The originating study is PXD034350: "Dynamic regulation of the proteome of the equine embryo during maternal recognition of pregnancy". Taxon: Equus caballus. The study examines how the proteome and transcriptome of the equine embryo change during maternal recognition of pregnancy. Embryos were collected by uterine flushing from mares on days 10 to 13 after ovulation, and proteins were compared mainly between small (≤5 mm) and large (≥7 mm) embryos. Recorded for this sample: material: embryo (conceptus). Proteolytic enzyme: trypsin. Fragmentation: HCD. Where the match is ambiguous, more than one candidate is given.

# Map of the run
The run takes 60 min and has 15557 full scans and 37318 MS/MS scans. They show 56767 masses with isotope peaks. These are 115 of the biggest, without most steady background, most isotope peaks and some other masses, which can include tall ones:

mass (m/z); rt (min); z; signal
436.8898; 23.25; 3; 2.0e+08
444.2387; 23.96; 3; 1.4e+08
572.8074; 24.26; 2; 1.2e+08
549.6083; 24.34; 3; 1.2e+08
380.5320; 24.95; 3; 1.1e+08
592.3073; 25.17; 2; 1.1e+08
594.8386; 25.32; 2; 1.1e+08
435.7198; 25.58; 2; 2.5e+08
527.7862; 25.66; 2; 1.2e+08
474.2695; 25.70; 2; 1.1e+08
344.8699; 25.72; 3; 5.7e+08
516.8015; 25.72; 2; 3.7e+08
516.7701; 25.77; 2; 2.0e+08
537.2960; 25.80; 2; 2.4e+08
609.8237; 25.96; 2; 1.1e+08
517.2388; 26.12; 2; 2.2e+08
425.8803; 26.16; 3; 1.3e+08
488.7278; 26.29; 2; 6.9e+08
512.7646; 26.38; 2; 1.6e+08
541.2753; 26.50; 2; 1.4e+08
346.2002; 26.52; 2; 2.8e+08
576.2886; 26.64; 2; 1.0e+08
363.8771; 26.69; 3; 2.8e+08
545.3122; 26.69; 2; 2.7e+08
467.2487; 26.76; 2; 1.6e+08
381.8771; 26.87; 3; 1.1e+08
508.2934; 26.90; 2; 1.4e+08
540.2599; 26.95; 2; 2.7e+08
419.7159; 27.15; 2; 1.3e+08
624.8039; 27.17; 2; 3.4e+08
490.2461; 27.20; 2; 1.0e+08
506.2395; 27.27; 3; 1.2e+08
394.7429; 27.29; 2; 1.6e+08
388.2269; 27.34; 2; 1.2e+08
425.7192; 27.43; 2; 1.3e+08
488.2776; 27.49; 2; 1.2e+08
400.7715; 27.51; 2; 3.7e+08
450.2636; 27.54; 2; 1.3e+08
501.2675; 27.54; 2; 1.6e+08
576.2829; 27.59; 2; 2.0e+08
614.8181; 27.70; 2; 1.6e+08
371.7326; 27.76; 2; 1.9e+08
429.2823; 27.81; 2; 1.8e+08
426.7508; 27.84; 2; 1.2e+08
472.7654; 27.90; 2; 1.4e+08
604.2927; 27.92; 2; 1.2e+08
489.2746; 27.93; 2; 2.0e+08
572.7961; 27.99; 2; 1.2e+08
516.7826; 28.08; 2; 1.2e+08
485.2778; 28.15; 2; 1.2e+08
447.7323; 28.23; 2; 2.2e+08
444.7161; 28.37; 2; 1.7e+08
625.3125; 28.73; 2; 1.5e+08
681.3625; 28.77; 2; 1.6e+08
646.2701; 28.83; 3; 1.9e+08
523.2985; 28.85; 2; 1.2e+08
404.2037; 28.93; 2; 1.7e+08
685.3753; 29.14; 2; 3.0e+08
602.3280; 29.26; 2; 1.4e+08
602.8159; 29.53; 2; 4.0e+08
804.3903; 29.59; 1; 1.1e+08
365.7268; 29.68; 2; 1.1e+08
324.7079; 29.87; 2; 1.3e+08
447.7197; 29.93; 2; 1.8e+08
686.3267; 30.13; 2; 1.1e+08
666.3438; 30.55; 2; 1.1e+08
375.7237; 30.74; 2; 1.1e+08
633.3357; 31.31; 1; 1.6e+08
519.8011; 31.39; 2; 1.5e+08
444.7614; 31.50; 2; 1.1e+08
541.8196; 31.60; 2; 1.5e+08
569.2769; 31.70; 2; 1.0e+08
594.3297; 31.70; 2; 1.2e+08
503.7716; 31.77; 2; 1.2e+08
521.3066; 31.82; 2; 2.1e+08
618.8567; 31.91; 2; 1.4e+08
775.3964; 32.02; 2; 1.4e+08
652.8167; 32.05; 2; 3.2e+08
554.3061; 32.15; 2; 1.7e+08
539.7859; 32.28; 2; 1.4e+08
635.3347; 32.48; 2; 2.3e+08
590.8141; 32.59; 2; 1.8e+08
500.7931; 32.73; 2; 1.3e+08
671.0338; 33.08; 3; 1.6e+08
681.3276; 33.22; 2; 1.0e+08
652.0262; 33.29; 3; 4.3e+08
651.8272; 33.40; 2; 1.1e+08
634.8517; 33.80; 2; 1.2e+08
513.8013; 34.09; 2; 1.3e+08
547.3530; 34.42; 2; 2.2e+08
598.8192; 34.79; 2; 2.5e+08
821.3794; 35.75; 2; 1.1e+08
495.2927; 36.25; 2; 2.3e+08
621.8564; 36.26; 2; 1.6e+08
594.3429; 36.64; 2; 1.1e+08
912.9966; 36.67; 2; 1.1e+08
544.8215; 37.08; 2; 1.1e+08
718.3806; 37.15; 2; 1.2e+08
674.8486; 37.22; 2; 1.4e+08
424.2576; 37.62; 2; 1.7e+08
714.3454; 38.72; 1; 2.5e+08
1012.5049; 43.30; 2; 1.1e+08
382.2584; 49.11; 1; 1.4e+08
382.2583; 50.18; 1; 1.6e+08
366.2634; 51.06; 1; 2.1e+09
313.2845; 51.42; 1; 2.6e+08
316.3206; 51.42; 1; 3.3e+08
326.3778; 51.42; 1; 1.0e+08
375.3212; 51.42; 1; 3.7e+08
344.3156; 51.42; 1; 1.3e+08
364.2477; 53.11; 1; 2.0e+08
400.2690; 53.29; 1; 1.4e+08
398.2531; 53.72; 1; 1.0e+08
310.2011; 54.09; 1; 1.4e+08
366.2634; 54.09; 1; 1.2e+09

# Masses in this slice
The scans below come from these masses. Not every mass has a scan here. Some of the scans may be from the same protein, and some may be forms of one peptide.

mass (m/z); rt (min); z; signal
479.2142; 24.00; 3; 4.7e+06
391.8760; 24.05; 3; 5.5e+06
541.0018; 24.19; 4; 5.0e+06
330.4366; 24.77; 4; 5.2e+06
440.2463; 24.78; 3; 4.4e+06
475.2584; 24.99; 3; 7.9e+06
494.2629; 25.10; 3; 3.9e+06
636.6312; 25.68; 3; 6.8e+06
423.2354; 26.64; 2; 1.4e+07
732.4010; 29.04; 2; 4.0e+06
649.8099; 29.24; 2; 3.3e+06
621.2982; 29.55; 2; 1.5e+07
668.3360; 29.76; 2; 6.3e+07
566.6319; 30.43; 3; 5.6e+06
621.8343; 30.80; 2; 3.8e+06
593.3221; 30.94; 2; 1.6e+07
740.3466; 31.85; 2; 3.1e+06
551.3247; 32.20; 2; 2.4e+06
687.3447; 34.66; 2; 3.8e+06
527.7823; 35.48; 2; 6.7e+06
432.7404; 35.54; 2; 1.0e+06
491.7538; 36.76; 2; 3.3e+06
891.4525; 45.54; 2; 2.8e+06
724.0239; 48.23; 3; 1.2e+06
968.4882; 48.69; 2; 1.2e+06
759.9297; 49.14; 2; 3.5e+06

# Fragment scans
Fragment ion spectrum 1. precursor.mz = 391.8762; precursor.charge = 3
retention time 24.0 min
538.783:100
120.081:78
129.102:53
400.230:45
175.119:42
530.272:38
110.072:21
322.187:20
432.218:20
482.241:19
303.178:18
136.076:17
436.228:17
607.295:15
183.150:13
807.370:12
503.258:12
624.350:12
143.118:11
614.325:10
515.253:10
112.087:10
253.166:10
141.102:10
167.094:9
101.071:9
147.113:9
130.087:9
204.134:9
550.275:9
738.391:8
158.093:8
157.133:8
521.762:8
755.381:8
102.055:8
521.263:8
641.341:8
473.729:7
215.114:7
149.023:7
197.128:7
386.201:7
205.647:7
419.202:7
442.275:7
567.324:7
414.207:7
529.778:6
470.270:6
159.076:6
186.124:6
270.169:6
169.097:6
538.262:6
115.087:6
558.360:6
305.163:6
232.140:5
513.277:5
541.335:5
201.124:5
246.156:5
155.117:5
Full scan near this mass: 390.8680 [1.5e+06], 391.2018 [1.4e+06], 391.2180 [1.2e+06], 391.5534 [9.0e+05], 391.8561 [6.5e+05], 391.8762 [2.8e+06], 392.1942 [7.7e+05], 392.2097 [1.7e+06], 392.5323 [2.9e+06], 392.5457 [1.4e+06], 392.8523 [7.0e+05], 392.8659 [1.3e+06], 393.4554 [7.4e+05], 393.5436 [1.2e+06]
Peaks accounted for: 175.119 (y1), 322.187 (y2), 436.228 (y3), 550.275 (y4), 607.295 (y5), 807.370 (y7), 482.241 (y8(2+)), 538.783 (y9(2+)), 567.324 (b5), 624.350 (b6), 738.391 (b7), 158.093 (y1-NH3), 305.163 (y2-NH3), 419.202 (y3-NH3), 473.729 (y8-NH3(2+)), 529.778 (y9-H2O(2+)), 530.272 (y9-NH3(2+)), 183.150 (a2), 386.201 (parent-NH3(3+)), 414.207 (internal RAEG), 470.270 (internal LRAE), 102.055 (imm(E)), 112.087 (imm(R-NH3)), 120.081 (imm(F))
Proposed sequence: PLRAEGNNFR
How sure: 99%
Also possible: none

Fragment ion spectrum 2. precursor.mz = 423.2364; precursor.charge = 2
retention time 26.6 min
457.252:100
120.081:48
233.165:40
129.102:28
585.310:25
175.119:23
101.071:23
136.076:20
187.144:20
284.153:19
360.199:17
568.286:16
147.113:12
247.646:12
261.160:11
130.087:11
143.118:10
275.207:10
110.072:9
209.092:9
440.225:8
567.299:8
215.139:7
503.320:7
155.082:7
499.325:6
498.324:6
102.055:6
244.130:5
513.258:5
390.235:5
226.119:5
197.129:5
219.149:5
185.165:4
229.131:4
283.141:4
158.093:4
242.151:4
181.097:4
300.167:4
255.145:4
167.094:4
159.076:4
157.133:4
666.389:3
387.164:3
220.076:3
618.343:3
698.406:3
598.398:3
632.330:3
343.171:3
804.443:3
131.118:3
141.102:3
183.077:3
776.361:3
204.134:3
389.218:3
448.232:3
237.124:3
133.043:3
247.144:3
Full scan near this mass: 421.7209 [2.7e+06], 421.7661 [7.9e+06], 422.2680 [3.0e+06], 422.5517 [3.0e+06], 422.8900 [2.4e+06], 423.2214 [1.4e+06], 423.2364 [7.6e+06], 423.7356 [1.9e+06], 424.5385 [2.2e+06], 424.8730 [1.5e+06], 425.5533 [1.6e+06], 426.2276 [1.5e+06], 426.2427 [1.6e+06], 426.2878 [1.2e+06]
Peaks accounted for: 175.119 (y1), 360.199 (y4), 457.252 (y5), 229.131 (y5(2+)), 585.310 (y6), 261.160 (b2), 389.218 (b3), 158.093 (y1-NH3), 343.171 (y4-NH3), 440.225 (y5-NH3), 568.286 (y6-NH3), 233.165 (a2), 155.082 (internal PG), 226.119 (internal QP), 242.151 (internal LQ), 283.141 (internal QPG), 101.071 (imm(Q)), 120.081 (imm(F))
Proposed sequence: FLQPGGAR
How sure: 99%
Also possible: none

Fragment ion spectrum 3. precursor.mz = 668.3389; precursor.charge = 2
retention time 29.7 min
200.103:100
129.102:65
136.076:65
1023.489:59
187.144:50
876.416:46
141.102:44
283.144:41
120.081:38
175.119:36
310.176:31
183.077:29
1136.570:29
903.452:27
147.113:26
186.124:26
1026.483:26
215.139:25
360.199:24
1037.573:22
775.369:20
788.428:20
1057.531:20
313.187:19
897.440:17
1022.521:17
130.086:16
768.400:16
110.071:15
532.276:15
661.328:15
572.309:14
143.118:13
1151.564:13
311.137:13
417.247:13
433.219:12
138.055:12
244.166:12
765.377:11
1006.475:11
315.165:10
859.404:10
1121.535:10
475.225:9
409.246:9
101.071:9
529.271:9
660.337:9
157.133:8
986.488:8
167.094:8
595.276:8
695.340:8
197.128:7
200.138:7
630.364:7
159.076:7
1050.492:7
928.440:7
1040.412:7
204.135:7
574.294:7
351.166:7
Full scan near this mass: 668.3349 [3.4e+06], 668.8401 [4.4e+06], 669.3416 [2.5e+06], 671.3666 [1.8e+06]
Peaks accounted for: 175.119 (y1), 360.199 (y3), 475.225 (y4), 574.294 (y5), 661.328 (y6), 775.369 (y7), 876.416 (y8), 1023.489 (y9), 1136.570 (y10), 200.103 (b2), 313.187 (b3), 183.077 (b2-NH3), 101.071 (imm(Q)), 120.081 (imm(F))
Proposed sequence: AQIFTNSVDNAR
How sure: 75%
Also possible: something else (25%)

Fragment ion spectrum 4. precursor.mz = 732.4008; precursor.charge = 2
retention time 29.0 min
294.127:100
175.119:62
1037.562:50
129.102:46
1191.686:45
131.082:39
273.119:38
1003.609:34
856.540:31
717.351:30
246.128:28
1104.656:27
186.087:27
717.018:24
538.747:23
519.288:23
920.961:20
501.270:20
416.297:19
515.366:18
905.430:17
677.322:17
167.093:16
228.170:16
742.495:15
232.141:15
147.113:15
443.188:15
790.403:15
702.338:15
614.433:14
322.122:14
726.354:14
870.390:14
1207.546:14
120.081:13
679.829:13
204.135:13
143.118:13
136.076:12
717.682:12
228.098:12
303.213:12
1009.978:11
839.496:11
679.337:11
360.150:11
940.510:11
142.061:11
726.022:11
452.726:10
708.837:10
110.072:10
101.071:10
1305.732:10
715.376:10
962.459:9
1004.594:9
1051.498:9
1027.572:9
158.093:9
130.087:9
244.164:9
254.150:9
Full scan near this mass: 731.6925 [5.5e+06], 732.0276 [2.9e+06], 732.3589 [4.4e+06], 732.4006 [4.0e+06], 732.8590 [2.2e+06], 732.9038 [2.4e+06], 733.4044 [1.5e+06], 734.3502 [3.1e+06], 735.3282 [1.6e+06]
Peaks accounted for: 175.119 (y1), 303.213 (y2), 416.297 (y3), 515.366 (y4), 614.433 (y5), 742.495 (y6), 856.540 (y7), 1003.609 (y8), 1104.656 (y9), 1191.686 (y10), 1305.732 (y11), 273.119 (b2), 360.150 (b3), 158.093 (y1-NH3), 443.188 (b4-H2O), 131.082 (a1), 101.071 (imm(Q)), 120.081 (imm(F))
Proposed sequence: [+57.0215]-TNSTFNQVVLKR
How sure: 80%
Also possible: something else (20%)

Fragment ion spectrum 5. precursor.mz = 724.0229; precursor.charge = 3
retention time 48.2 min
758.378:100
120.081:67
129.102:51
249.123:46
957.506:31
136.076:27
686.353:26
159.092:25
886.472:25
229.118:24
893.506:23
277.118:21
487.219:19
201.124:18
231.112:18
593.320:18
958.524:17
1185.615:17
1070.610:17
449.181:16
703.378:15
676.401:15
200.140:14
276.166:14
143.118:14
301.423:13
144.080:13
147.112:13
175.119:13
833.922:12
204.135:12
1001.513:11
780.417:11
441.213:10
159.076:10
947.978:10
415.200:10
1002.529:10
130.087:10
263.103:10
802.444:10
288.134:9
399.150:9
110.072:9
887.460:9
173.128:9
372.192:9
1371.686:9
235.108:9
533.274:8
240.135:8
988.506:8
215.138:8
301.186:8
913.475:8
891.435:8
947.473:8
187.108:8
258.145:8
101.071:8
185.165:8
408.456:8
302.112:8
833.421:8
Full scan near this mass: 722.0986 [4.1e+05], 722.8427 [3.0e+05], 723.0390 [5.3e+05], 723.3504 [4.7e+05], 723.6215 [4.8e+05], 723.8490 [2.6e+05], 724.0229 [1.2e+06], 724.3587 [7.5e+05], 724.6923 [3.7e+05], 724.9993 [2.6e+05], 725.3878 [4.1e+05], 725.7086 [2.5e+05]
Peaks accounted for: 175.119 (y1), 276.166 (y2), 533.274 (y4), 758.378 (y6), 886.472 (y7), 957.506 (y8), 1070.610 (y9), 1185.615 (y10), 593.320 (y10(2+)), 1371.686 (y11), 686.353 (y11(2+)), 833.421 (y13(2+)), 947.473 (y15(2+)), 277.118 (b2), 372.192 (b3-H2O), 487.219 (b4-H2O), 249.123 (a2), 200.140 (internal AK), 201.124 (internal LD-CO), 229.118 (internal LD), 235.108 (internal DF-CO), 263.103 (internal DF), 302.112 (internal WD), 415.200 (internal WDI), 449.181 (internal FWD), 101.071 (imm(Q)), 120.081 (imm(F)), 159.092 (imm(W)), 833.922 (y13(2+) iso1), 947.978 (y15(2+) iso1)
Proposed sequence: EFLDFFWDIAKPQQETR
How sure: 99%
Also possible: none

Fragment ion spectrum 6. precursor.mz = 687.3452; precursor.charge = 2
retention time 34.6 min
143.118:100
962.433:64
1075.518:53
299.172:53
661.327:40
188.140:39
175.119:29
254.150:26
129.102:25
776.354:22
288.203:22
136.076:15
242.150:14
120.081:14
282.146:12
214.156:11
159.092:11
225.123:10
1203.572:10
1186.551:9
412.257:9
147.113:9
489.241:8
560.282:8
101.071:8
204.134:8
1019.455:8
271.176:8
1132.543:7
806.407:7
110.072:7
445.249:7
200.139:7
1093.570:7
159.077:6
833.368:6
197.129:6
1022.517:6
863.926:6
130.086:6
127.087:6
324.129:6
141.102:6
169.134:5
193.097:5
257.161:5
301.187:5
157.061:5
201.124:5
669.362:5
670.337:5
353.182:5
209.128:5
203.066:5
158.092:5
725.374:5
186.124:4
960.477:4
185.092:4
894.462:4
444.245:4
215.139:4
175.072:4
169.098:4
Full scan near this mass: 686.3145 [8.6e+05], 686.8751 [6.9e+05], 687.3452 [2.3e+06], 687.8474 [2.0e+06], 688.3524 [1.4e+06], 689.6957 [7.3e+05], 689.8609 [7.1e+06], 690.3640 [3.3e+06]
Peaks accounted for: 175.119 (y1), 489.241 (y4), 560.282 (y5), 661.327 (y6), 776.354 (y7), 962.433 (y8), 1075.518 (y9), 1203.572 (y10), 299.172 (b2), 412.257 (b3), 158.092 (y1-NH3), 1186.551 (y10-NH3), 282.146 (b2-NH3), 143.118 (a1), 271.176 (a2), 214.156 (internal QI-CO), 242.150 (internal QI), 101.071 (imm(Q)), 159.092 (imm(W))
Proposed sequence: [+57.0215]-LQIWDTAGQER
How sure: 65%
Also possible: [+57.0215]-LQLWDTAGQER (20%)
Leucine and isoleucine cannot be told apart here.

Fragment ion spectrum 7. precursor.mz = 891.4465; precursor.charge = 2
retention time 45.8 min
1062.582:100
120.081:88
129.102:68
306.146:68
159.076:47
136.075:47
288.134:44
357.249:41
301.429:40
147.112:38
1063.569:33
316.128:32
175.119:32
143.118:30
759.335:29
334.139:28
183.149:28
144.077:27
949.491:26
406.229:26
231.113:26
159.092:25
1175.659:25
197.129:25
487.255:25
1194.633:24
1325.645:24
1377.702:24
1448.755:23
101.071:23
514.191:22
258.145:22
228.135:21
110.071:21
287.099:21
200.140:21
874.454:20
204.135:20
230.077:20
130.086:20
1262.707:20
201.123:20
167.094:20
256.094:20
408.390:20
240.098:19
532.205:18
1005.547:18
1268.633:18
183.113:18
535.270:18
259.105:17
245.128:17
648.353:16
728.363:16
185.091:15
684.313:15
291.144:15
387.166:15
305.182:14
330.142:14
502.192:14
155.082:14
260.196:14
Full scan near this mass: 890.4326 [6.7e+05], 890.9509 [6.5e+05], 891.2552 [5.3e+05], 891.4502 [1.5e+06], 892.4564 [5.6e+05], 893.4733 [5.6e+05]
Peaks accounted for: 147.112 (y1), 305.182 (y3), 406.229 (y4), 535.270 (y5), 648.353 (y6), 1005.547 (y9), 1062.582 (y10), 1175.659 (y11), 1262.707 (y12), 1377.702 (y13), 1448.755 (y14), 334.139 (b2), 129.102 (y1-H2O), 130.086 (y1-NH3), 200.140 (y2-H2O), 201.123 (y2-NH3), 874.454 (y8-H2O), 316.128 (b2-H2O), 387.166 (b3-H2O), 502.192 (b4-H2O), 759.335 (b7-H2O), 159.076 (a1), 306.146 (a2), 245.128 (internal PF), 258.145 (internal SLG), 487.255 (internal PFLE), 120.081 (imm(F))
Proposed sequence: E[+57.0215]FADSLGIPFLETSAK
How sure: 65%
Also possible: something else (35%)

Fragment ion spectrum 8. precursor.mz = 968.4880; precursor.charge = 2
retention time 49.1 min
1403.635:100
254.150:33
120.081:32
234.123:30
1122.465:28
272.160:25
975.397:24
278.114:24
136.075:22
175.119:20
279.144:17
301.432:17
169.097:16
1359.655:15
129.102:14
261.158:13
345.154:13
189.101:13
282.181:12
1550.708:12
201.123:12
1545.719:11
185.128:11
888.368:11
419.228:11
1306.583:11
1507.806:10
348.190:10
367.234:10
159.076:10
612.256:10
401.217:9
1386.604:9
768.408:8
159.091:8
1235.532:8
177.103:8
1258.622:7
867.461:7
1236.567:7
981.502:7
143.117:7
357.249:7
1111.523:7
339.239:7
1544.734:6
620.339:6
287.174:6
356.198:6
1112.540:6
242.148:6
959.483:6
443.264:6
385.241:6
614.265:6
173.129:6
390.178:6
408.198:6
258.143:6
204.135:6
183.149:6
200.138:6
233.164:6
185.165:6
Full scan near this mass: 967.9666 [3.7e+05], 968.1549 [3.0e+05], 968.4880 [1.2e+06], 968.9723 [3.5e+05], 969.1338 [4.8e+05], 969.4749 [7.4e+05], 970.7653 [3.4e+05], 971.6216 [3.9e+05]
Peaks accounted for: 175.119 (y1), 612.256 (y4), 888.368 (y6), 975.397 (y7), 1122.465 (y8), 1306.583 (y10), 1403.635 (y11), 1550.708 (y12), 185.128 (b2), 272.160 (b3), 385.241 (b4), 1386.604 (y11-NH3), 254.150 (b3-H2O), 367.234 (b4-H2O), 357.249 (a4), 159.076 (internal AS), 169.097 (internal PA), 173.129 (internal SL-CO), 201.123 (internal SL), 233.164 (internal LF-CO), 261.158 (internal LF), 278.114 (internal NY), 282.181 (internal PAL), 348.190 (internal SLF), 419.228 (internal ASLF), 120.081 (imm(F)), 136.075 (imm(Y))
Proposed sequence: LASLFPALFSFENYC[+57.0215]R as its M+1 isotope
How sure: 90%
Also possible: none

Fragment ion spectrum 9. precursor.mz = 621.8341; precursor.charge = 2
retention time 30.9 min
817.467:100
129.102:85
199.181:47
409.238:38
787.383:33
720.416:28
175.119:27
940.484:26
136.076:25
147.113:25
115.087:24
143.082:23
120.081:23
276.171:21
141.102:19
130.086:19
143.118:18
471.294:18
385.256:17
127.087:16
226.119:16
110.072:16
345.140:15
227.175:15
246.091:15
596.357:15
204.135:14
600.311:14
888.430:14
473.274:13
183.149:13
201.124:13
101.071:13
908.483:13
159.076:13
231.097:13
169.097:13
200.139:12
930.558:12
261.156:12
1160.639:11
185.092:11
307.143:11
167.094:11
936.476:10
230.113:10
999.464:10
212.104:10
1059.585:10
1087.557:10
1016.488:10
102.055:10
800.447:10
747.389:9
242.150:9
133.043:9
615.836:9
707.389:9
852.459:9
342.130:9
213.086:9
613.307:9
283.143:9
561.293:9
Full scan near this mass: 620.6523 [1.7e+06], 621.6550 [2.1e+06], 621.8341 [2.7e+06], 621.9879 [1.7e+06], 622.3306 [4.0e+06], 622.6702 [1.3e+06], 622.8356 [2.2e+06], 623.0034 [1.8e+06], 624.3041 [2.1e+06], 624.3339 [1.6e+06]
Peaks accounted for: 147.113 (y1), 561.293 (y4), 787.383 (y6), 888.430 (y7), 1016.488 (y8), 227.175 (b2), 129.102 (y1-H2O), 130.086 (y1-NH3), 999.464 (y8-NH3), 199.181 (a2), 101.071 (imm(Q)), 102.055 (imm(E))
Proposed sequence: LIQTPEDLE[+57.0215]K
How sure: 35%
Also possible: LIQTPED[+57.0215]LEK (35%); something else (30%)
Same sequence; the site is what is uncertain.

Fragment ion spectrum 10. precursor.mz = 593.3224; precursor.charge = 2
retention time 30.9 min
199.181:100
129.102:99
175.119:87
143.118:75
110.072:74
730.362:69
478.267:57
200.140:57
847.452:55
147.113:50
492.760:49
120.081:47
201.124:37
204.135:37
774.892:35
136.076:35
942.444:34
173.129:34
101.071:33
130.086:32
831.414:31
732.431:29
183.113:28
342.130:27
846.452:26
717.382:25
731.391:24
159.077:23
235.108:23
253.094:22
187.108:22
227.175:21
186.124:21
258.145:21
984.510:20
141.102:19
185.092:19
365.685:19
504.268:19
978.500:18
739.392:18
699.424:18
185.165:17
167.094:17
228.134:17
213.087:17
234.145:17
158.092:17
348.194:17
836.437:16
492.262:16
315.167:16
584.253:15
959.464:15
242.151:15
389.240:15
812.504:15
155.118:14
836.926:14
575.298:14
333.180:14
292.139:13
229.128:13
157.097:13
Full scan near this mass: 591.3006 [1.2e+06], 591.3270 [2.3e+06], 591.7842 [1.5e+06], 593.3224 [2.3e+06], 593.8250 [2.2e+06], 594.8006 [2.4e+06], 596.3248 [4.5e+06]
Peaks accounted for: 147.113 (y1), 389.240 (y3), 504.268 (y4), 730.362 (y6), 365.685 (y6(2+)), 831.414 (y7), 959.464 (y8), 227.175 (b2), 129.102 (y1-H2O), 130.086 (y1-NH3), 258.145 (y2-H2O), 942.444 (y8-NH3), 199.181 (a2), 342.130 (internal PED), 584.253 (internal PEDLE), 101.071 (imm(Q))
Proposed sequence: LIQTPEDLEK
How sure: 99%
Also possible: none

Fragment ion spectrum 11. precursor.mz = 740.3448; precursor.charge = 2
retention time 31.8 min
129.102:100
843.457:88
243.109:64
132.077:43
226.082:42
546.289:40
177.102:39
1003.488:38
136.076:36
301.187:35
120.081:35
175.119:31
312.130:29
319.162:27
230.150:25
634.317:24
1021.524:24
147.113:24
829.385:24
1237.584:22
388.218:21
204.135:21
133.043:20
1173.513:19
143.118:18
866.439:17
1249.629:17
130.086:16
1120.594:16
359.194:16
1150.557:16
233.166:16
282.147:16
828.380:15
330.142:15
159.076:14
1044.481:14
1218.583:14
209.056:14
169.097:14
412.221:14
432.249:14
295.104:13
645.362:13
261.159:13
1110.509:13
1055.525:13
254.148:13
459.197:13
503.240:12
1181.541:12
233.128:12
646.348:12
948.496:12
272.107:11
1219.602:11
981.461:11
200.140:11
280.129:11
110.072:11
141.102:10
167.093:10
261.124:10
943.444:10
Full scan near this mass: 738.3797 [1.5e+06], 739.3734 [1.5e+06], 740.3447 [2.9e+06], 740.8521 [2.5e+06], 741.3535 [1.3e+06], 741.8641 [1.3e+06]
Peaks accounted for: 147.113 (y1), 319.162 (y2), 432.249 (y3), 546.289 (y4), 645.362 (y5), 843.457 (y7), 1003.488 (y8), 1150.557 (y9), 1237.584 (y10), 243.109 (b2), 330.142 (b3), 129.102 (y1-H2O), 130.086 (y1-NH3), 226.082 (b2-NH3), 312.130 (b3-H2O), 459.197 (b4-H2O), 412.221 (internal PTVN), 120.081 (imm(F)), 133.043 (imm(C(cam)))
Proposed sequence: NQSFC[+57.0215]PTVNLD[+57.0215]K
How sure: 75%
Also possible: something else (25%)

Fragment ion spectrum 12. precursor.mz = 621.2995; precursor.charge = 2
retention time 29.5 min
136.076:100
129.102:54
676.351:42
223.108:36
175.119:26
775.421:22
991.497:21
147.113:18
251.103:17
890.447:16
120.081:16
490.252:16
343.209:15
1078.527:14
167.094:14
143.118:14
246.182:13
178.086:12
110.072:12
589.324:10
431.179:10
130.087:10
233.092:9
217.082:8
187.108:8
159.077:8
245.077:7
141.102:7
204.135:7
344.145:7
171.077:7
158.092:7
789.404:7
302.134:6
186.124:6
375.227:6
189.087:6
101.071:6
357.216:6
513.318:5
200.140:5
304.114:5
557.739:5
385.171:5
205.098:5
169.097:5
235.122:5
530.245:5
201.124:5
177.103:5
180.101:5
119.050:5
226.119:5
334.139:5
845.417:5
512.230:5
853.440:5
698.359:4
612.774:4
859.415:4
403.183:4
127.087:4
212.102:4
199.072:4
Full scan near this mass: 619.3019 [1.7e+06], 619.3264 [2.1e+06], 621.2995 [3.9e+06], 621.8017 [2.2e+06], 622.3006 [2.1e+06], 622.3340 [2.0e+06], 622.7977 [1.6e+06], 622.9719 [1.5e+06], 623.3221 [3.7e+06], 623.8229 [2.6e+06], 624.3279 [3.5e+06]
Peaks accounted for: 147.113 (y1), 246.182 (y2), 375.227 (y3), 490.252 (y4), 589.324 (y5), 676.351 (y6), 775.421 (y7), 890.447 (y8), 991.497 (y9), 1078.527 (y10), 251.103 (b2), 129.102 (y1-H2O), 130.087 (y1-NH3), 357.216 (y3-H2O), 233.092 (b2-H2O), 334.139 (b3-H2O), 223.108 (a2), 169.097 (internal VS-H2O), 171.077 (internal ST-H2O), 187.108 (internal VS), 189.087 (internal ST), 199.072 (internal TD-H2O), 217.082 (internal TD), 245.077 (internal DE), 302.134 (internal DVS), 304.114 (internal STD), 344.145 (internal VDE), 403.183 (internal STDV), 431.179 (internal SVDE), 136.076 (imm(Y))
Proposed sequence: YSTDVSVDEVK
How sure: 99%
Also possible: none

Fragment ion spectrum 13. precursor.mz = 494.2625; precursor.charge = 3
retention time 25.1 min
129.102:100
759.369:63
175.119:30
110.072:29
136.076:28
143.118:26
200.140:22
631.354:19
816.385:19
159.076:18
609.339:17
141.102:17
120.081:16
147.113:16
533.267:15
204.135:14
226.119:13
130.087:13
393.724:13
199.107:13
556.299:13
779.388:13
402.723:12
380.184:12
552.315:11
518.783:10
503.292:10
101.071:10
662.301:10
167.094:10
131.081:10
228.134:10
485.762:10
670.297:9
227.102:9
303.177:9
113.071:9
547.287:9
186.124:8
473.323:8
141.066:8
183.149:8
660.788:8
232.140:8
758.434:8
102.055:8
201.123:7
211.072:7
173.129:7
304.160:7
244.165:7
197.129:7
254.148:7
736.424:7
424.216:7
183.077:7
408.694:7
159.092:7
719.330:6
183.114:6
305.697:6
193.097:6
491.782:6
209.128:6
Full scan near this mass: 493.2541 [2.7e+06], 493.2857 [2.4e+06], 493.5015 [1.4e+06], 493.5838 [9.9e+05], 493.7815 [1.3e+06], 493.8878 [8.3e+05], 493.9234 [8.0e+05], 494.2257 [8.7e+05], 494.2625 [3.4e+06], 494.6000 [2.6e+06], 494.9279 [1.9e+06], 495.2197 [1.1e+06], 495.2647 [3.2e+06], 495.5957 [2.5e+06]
Peaks accounted for: 175.119 (y1), 303.177 (y2), 533.267 (y4), 719.330 (y5), 816.385 (y6), 408.694 (y6(2+)), 552.315 (b5), 209.128 (b2-NH3), 101.071 (imm(Q)), 102.055 (imm(E))
Proposed sequence: KPTPQIPE[+57.0215]TEQR
How sure: 55%
Also possible: something else (45%)

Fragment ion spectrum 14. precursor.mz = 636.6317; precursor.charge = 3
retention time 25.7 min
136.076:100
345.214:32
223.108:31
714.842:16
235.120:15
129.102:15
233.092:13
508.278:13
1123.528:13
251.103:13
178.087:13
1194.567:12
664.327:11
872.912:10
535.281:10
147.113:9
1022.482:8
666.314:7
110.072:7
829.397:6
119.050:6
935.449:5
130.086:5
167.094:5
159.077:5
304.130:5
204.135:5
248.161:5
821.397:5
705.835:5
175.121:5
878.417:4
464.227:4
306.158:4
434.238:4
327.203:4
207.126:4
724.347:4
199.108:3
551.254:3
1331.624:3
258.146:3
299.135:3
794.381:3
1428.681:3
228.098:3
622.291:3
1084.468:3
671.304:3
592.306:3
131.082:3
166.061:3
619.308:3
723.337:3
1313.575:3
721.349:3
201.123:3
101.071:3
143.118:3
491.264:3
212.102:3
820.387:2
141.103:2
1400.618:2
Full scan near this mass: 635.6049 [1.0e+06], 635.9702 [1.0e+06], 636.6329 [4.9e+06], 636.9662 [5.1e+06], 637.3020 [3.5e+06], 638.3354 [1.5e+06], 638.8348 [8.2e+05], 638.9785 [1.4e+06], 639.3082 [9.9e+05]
Peaks accounted for: 147.113 (y1), 248.161 (y2), 345.214 (y3), 508.278 (y4), 724.347 (y6), 821.397 (y7), 935.449 (y9), 1022.482 (y10), 1123.528 (y11), 1194.567 (y12), 1331.624 (y13), 666.314 (y13(2+)), 1428.681 (y14), 714.842 (y14(2+)), 829.397 (y17(2+)), 872.912 (y18(2+)), 251.103 (b2), 1400.618 (b15), 129.102 (y1-H2O), 130.086 (y1-NH3), 327.203 (y3-H2O), 619.308 (y5-H2O), 705.835 (y14-H2O(2+)), 820.387 (y17-H2O(2+)), 233.092 (b2-H2O), 304.130 (b3-H2O), 223.108 (a2), 131.082 (internal SA-CO), 159.077 (internal SA), 199.108 (internal PT), 207.126 (internal PH-CO), 212.102 (internal GGP), 235.120 (internal PH), 299.135 (internal SGGP), 306.158 (internal APH), 551.254 (internal PHATSG), 110.072 (imm(H)), 136.076 (imm(Y))
Proposed sequence: YSASAPHATSGGPSEYPTK
How sure: 99%
Also possible: none

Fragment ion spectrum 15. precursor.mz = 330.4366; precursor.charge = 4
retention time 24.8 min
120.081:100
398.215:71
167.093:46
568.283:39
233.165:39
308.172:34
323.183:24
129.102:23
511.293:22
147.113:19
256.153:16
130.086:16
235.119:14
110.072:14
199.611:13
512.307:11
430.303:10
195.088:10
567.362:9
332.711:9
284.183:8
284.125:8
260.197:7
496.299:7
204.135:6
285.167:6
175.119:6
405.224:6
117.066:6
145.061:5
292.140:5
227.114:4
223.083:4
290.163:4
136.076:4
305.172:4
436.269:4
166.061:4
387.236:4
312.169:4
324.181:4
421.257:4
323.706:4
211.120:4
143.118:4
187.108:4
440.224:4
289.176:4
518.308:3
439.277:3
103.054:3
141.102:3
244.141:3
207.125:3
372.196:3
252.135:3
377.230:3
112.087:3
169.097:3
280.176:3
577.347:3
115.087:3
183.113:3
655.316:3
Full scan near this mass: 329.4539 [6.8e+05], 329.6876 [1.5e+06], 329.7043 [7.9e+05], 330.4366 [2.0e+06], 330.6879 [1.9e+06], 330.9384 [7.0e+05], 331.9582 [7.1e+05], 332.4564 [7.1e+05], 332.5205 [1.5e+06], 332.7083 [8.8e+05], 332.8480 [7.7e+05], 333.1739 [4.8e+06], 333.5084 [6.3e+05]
Peaks accounted for: 147.113 (y1), 260.197 (y2), 430.303 (y4), 567.362 (y5), 284.183 (y5(2+)), 332.711 (y6(2+)), 145.061 (b2), 372.196 (b4), 655.316 (b7), 129.102 (y1-H2O), 130.086 (y1-NH3), 117.066 (a2), 110.072 (imm(H)), 112.087 (imm(R-NH3))
Proposed sequence: SGARPADPHGLLK
How sure: 99%
Also possible: none

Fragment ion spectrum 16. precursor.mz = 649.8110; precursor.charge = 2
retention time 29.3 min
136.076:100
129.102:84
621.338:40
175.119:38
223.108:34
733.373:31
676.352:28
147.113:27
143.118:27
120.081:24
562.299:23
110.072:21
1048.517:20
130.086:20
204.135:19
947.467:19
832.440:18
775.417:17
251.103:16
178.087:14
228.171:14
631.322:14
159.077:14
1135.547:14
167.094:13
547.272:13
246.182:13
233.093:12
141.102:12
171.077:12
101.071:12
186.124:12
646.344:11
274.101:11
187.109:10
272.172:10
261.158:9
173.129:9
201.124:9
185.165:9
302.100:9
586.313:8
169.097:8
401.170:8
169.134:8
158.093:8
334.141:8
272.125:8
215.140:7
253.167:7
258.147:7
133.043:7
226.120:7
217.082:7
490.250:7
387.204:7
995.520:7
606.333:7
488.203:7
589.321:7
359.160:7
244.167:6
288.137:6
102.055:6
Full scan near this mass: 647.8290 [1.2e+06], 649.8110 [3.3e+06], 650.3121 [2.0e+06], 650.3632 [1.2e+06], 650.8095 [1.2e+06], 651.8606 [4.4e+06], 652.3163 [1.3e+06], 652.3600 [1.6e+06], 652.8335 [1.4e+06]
Peaks accounted for: 147.113 (y1), 246.182 (y2), 547.272 (y4), 646.344 (y5), 733.373 (y6), 832.440 (y7), 947.467 (y8), 1048.517 (y9), 1135.547 (y10), 251.103 (b2), 129.102 (y1-H2O), 130.086 (y1-NH3), 228.171 (y2-H2O), 233.093 (b2-H2O), 334.141 (b3-H2O), 223.108 (a2), 401.170 (internal VD[+57.0215]E), 102.055 (imm(E)), 136.076 (imm(Y))
Proposed sequence: YSTDVSVD[+57.0215]EVK
How sure: 25%
Also possible: YSTDVSVDE[+57.0215]VK (25%); YSTD[+57.0215]VSVDEVK (20%); something else (30%)
Same sequence; the site is what is uncertain.

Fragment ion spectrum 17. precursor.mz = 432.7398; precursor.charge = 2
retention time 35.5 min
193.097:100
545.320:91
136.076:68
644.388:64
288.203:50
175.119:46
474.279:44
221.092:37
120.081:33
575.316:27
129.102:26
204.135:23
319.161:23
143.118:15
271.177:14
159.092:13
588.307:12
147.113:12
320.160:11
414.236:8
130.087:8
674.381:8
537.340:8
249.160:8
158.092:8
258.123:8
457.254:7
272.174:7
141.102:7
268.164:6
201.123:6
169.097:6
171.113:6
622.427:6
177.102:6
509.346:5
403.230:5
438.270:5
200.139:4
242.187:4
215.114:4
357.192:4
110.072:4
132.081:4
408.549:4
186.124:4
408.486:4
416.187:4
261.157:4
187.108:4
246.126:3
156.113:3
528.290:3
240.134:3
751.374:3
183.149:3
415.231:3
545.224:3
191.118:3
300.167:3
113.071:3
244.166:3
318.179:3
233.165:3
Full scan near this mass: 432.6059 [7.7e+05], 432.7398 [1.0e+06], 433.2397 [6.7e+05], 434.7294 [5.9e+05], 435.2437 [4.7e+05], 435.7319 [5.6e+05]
Peaks accounted for: 175.119 (y1), 288.203 (y2), 474.279 (y3), 545.320 (y4), 644.388 (y5), 221.092 (b2), 320.160 (b3), 158.092 (y1-NH3), 271.177 (y2-NH3), 457.254 (y3-NH3), 528.290 (y4-NH3), 193.097 (a2), 143.118 (internal VA-CO), 171.113 (internal VA), 258.123 (internal AW), 357.192 (internal VAW), 136.076 (imm(Y)), 159.092 (imm(W))
Proposed sequence: GYVAWLR
How sure: 95%
Also possible: none

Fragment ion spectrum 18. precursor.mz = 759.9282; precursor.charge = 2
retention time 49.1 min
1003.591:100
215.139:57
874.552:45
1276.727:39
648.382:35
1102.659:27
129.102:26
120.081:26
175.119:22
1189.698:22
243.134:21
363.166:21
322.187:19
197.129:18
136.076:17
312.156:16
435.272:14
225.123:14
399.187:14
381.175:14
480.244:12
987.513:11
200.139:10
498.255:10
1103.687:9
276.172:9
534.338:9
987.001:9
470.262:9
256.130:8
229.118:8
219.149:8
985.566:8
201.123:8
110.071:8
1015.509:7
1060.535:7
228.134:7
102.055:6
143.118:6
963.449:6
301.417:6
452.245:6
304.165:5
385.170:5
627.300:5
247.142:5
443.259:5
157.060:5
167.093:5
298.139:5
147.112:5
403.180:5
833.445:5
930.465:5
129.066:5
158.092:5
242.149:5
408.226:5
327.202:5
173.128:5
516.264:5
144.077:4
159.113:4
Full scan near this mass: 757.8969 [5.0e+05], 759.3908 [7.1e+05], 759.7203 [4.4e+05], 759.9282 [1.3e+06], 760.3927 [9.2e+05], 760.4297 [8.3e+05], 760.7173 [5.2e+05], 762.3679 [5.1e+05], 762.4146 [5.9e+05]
Peaks accounted for: 175.119 (y1), 322.187 (y2), 435.272 (y3), 534.338 (y4), 648.382 (y5), 874.552 (y7), 1003.591 (y8), 1102.659 (y9), 1189.698 (y10), 1276.727 (y11), 243.134 (b2), 516.264 (b5), 158.092 (y1-NH3), 225.123 (b2-H2O), 312.156 (b3-H2O), 399.187 (b4-H2O), 498.255 (b5-H2O), 627.300 (b6-H2O), 102.055 (a1), 215.139 (a2), 173.128 (internal LS-CO), 200.139 (internal LN-CO), 201.123 (internal LS), 228.134 (internal LN), 229.118 (internal VE), 327.202 (internal LNV), 403.180 (internal SSVE), 470.262 (internal ELLN), 120.081 (imm(F))
Proposed sequence: ELSSVELLNVLFR
How sure: 99%
Also possible: none

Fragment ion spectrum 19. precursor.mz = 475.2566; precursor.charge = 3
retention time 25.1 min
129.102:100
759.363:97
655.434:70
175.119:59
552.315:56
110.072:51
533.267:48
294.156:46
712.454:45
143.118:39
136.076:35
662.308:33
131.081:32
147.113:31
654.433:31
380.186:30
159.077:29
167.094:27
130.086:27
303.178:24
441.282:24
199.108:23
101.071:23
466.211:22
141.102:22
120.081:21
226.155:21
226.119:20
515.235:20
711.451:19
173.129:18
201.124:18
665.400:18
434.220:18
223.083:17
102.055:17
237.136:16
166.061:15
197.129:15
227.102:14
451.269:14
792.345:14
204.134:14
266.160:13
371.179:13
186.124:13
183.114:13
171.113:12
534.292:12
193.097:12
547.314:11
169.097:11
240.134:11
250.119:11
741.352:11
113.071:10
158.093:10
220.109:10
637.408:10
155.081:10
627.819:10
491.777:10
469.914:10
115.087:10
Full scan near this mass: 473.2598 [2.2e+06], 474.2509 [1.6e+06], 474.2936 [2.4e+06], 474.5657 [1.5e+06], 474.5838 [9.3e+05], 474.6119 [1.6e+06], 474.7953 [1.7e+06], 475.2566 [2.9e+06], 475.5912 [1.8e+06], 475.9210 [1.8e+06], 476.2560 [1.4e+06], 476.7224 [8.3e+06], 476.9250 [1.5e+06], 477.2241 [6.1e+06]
Peaks accounted for: 175.119 (y1), 303.178 (y2), 533.267 (y4), 662.308 (y5), 759.363 (y6), 380.186 (y6(2+)), 226.155 (b2), 552.315 (b5), 665.400 (b6), 158.093 (y1-NH3), 741.352 (y6-H2O), 371.179 (y6-H2O(2+)), 637.408 (a6), 101.071 (imm(Q)), 102.055 (imm(E))
Proposed sequence: KPTPQIPETEQR
How sure: 99%
Also possible: none

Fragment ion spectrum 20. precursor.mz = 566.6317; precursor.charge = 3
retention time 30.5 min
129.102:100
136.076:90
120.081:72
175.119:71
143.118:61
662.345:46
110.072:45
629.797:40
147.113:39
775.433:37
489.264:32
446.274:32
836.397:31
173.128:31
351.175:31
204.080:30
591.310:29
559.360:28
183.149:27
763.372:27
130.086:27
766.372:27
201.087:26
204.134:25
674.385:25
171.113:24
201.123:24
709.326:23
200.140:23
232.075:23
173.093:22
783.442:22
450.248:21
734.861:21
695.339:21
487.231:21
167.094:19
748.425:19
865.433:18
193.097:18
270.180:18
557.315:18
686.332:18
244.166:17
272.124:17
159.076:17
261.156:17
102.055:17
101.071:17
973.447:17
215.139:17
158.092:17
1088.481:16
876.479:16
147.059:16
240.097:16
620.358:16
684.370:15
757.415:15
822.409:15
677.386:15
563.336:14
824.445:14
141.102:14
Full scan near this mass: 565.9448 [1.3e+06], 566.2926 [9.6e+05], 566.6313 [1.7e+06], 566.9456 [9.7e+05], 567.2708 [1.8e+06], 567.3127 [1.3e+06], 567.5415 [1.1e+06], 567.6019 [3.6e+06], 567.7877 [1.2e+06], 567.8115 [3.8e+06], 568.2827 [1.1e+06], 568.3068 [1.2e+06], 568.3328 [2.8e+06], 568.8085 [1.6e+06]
Peaks accounted for: 175.119 (y1), 446.274 (y4), 559.360 (y5), 674.385 (y6), 775.433 (y7), 876.479 (y8), 201.123 (b2), 709.326 (b6), 822.409 (b7), 158.092 (y1-NH3), 757.415 (y7-H2O), 173.128 (a2), 101.071 (imm(Q)), 102.055 (imm(E)), 110.072 (imm(H))
Proposed sequence: TVHQENLTTDLTAVR
How sure: 99%
Also possible: none

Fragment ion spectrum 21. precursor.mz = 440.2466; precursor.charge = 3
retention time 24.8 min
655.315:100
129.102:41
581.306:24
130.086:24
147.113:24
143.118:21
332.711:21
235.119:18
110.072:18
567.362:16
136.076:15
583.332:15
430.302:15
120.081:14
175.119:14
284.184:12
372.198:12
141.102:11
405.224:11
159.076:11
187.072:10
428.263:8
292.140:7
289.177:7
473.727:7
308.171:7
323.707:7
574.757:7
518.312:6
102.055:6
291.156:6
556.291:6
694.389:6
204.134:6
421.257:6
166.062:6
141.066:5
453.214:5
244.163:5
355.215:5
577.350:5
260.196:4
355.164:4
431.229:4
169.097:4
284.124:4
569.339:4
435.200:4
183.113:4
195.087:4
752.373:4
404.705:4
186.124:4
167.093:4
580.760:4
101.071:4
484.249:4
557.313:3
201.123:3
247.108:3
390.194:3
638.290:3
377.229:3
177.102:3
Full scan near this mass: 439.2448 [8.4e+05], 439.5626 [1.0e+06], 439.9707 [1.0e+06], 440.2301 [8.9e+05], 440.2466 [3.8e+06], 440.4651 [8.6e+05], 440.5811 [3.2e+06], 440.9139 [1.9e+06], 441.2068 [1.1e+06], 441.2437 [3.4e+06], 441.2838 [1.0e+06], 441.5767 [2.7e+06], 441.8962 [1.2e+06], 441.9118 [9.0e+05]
The same neutral mass as scan 15, in a different charge state and at about the same time. Shared peaks include scan 15's b4, b7, y1, y2, y4, y5, y5(2+) and y6(2+).
Peaks accounted for: 147.113 (y1), 260.196 (y2), 430.302 (y4), 567.362 (y5), 284.184 (y5(2+)), 332.711 (y6(2+)), 372.198 (b4), 655.315 (b7), 752.373 (b8), 473.727 (b10(2+)), 129.102 (y1-H2O), 130.086 (y1-NH3), 638.290 (b7-NH3), 284.124 (internal PAD), 292.140 (internal PHG), 308.171 (internal HGL), 405.224 (internal PHGL), 421.257 (internal HGLL), 518.312 (internal PHGLL), 110.072 (imm(H))
Proposed sequence: SGARPADPHGLLK
How sure: 99%
Also possible: none

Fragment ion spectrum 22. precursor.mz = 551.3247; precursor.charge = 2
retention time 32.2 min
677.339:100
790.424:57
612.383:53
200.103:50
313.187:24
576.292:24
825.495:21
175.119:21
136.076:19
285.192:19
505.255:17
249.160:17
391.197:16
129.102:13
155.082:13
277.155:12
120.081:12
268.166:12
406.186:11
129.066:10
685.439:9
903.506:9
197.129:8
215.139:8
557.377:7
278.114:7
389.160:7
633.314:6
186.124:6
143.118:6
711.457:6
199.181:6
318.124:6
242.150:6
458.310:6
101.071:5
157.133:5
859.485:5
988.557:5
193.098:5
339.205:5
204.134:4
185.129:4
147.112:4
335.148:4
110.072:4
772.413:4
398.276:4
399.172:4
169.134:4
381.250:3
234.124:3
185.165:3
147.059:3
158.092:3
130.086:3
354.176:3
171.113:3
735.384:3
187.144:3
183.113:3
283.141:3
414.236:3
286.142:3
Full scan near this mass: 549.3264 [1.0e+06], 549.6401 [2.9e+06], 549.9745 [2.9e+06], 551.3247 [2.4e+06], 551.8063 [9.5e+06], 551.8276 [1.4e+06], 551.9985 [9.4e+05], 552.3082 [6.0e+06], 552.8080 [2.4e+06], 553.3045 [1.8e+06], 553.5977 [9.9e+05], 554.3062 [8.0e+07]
Peaks accounted for: 175.119 (y1), 612.383 (y6), 711.457 (y7), 825.495 (y8), 988.557 (y9), 277.155 (b2), 391.197 (b3), 158.092 (y1-NH3), 249.160 (a2), 242.150 (internal VAA), 268.166 (internal PVA), 339.205 (internal PVAA), 136.076 (imm(Y))
Proposed sequence: IYNVPVAAVR
How sure: 99%
Also possible: none
Probably mixed in: GAALITAVAC[+57.0215]R, charge 2, m/z 551.81; its peaks: 129.066 (b2), 200.103 (b3), 313.187 (b4), 335.148 (y2), 406.186 (y3), 505.255 (y4), 576.292 (y5), 677.339 (y6), 790.424 (y7), 903.506 (y8)

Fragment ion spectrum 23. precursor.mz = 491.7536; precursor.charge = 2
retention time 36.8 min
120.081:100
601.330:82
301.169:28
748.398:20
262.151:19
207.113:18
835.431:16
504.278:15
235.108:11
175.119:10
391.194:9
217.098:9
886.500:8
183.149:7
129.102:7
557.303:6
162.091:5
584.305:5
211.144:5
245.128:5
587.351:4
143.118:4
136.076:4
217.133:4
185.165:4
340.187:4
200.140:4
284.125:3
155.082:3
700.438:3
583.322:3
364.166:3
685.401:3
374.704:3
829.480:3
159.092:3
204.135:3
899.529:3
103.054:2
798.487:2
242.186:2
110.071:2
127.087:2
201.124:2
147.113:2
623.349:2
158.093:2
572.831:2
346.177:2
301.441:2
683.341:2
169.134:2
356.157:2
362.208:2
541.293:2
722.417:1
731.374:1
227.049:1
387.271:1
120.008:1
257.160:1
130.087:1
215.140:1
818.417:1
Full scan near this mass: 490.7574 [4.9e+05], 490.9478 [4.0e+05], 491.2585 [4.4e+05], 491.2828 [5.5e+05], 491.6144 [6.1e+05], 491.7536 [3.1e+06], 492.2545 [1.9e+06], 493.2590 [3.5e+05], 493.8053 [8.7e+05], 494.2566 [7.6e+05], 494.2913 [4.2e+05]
Peaks accounted for: 175.119 (y1), 262.151 (y2), 391.194 (y3), 504.278 (y4), 601.330 (y5), 301.169 (y5(2+)), 748.398 (y6), 374.704 (y6(2+)), 835.431 (y7), 235.108 (b2), 158.093 (y1-NH3), 245.128 (y2-NH3), 583.322 (y5-H2O), 584.305 (y5-NH3), 731.374 (y6-NH3), 217.098 (b2-H2O), 364.166 (b3-H2O), 207.113 (a2), 183.149 (internal PL-CO), 211.144 (internal PL), 340.187 (internal PLE), 120.081 (imm(F))
Proposed sequence: FSFPLESR
How sure: 99%
Also possible: none

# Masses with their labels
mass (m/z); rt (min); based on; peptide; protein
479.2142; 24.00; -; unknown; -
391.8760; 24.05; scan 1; PLRAEGNNFR; PDCD6IP
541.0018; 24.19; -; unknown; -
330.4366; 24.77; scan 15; SGARPADPHGLLK; MYBBP1A
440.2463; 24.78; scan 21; SGARPADPHGLLK; MYBBP1A
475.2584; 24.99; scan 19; KPTPQIPETEQR; MYBBP1A
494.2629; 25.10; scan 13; KPTPQIPE[+57.0215]TEQR (uncertain); MYBBP1A, if the peptide is right
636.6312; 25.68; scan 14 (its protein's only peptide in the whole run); YSASAPHATSGGPSEYPTK; CLDN6 (rests on one peptide)
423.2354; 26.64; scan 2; FLQPGGAR; a variant or close relative of Glutathione S-transferase (A0A9L0SD08)
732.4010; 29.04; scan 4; [+57.0215]-TNSTFNQVVLKR (uncertain); RPL18, if the peptide is right
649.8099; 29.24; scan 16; YSTDVSVD[+57.0215]EVK (only a guess); GLUD1, if the peptide is right
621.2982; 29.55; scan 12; YSTDVSVDEVK; GLUD1
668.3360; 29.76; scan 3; AQIFTNSVDNAR (uncertain); -
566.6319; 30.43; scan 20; TVHQENLTTDLTAVR; MYBBP1A
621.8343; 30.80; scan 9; LIQTPEDLE[+57.0215]K (only a guess); Glutathione S-transferase (A0A9L0SD08), if the peptide is right
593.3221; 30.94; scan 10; LIQTPEDLEK; Glutathione S-transferase (A0A9L0SD08)
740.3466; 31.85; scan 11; NQSFC[+57.0215]PTVNLD[+57.0215]K (uncertain); RPL27A, if the peptide is right
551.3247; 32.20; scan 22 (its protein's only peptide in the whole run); IYNVPVAAVR; Large ribosomal subunit protein uL23m (A0A9L0SRM8) (rests on one peptide)
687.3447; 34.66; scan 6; [+57.0215]-LQIWDTAGQER (I or L uncertain); RAB1B
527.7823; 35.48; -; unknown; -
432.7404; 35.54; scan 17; GYVAWLR; MYBBP1A
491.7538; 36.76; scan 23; FSFPLESR; MYBBP1A
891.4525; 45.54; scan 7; E[+57.0215]FADSLGIPFLETSAK (uncertain); RAB1B, if the peptide is right
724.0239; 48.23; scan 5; EFLDFFWDIAKPQQETR; MYBBP1A
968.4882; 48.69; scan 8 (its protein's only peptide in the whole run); LASLFPALFSFENYC[+57.0215]R as its M+1 isotope; MINPP1 (rests on one peptide)
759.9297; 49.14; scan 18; ELSSVELLNVLFR; MYBBP1A

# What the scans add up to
- Scans 2 and 10: 2 peptides of Glutathione S-transferase (A0A9L0SD08) or of its close relatives. Scan 9 may belong here too.
- Scans 5, 15, 17, 18, 19, 20, 21 and 23: 7 peptides of MYB binding protein 1a (MYBBP1A, A0A9L0STM6). These scans cover residues 264-276, 280-296, 651-657, 735-754 and 1332-1359 of its 1668 residues. Scan 13 may belong here too.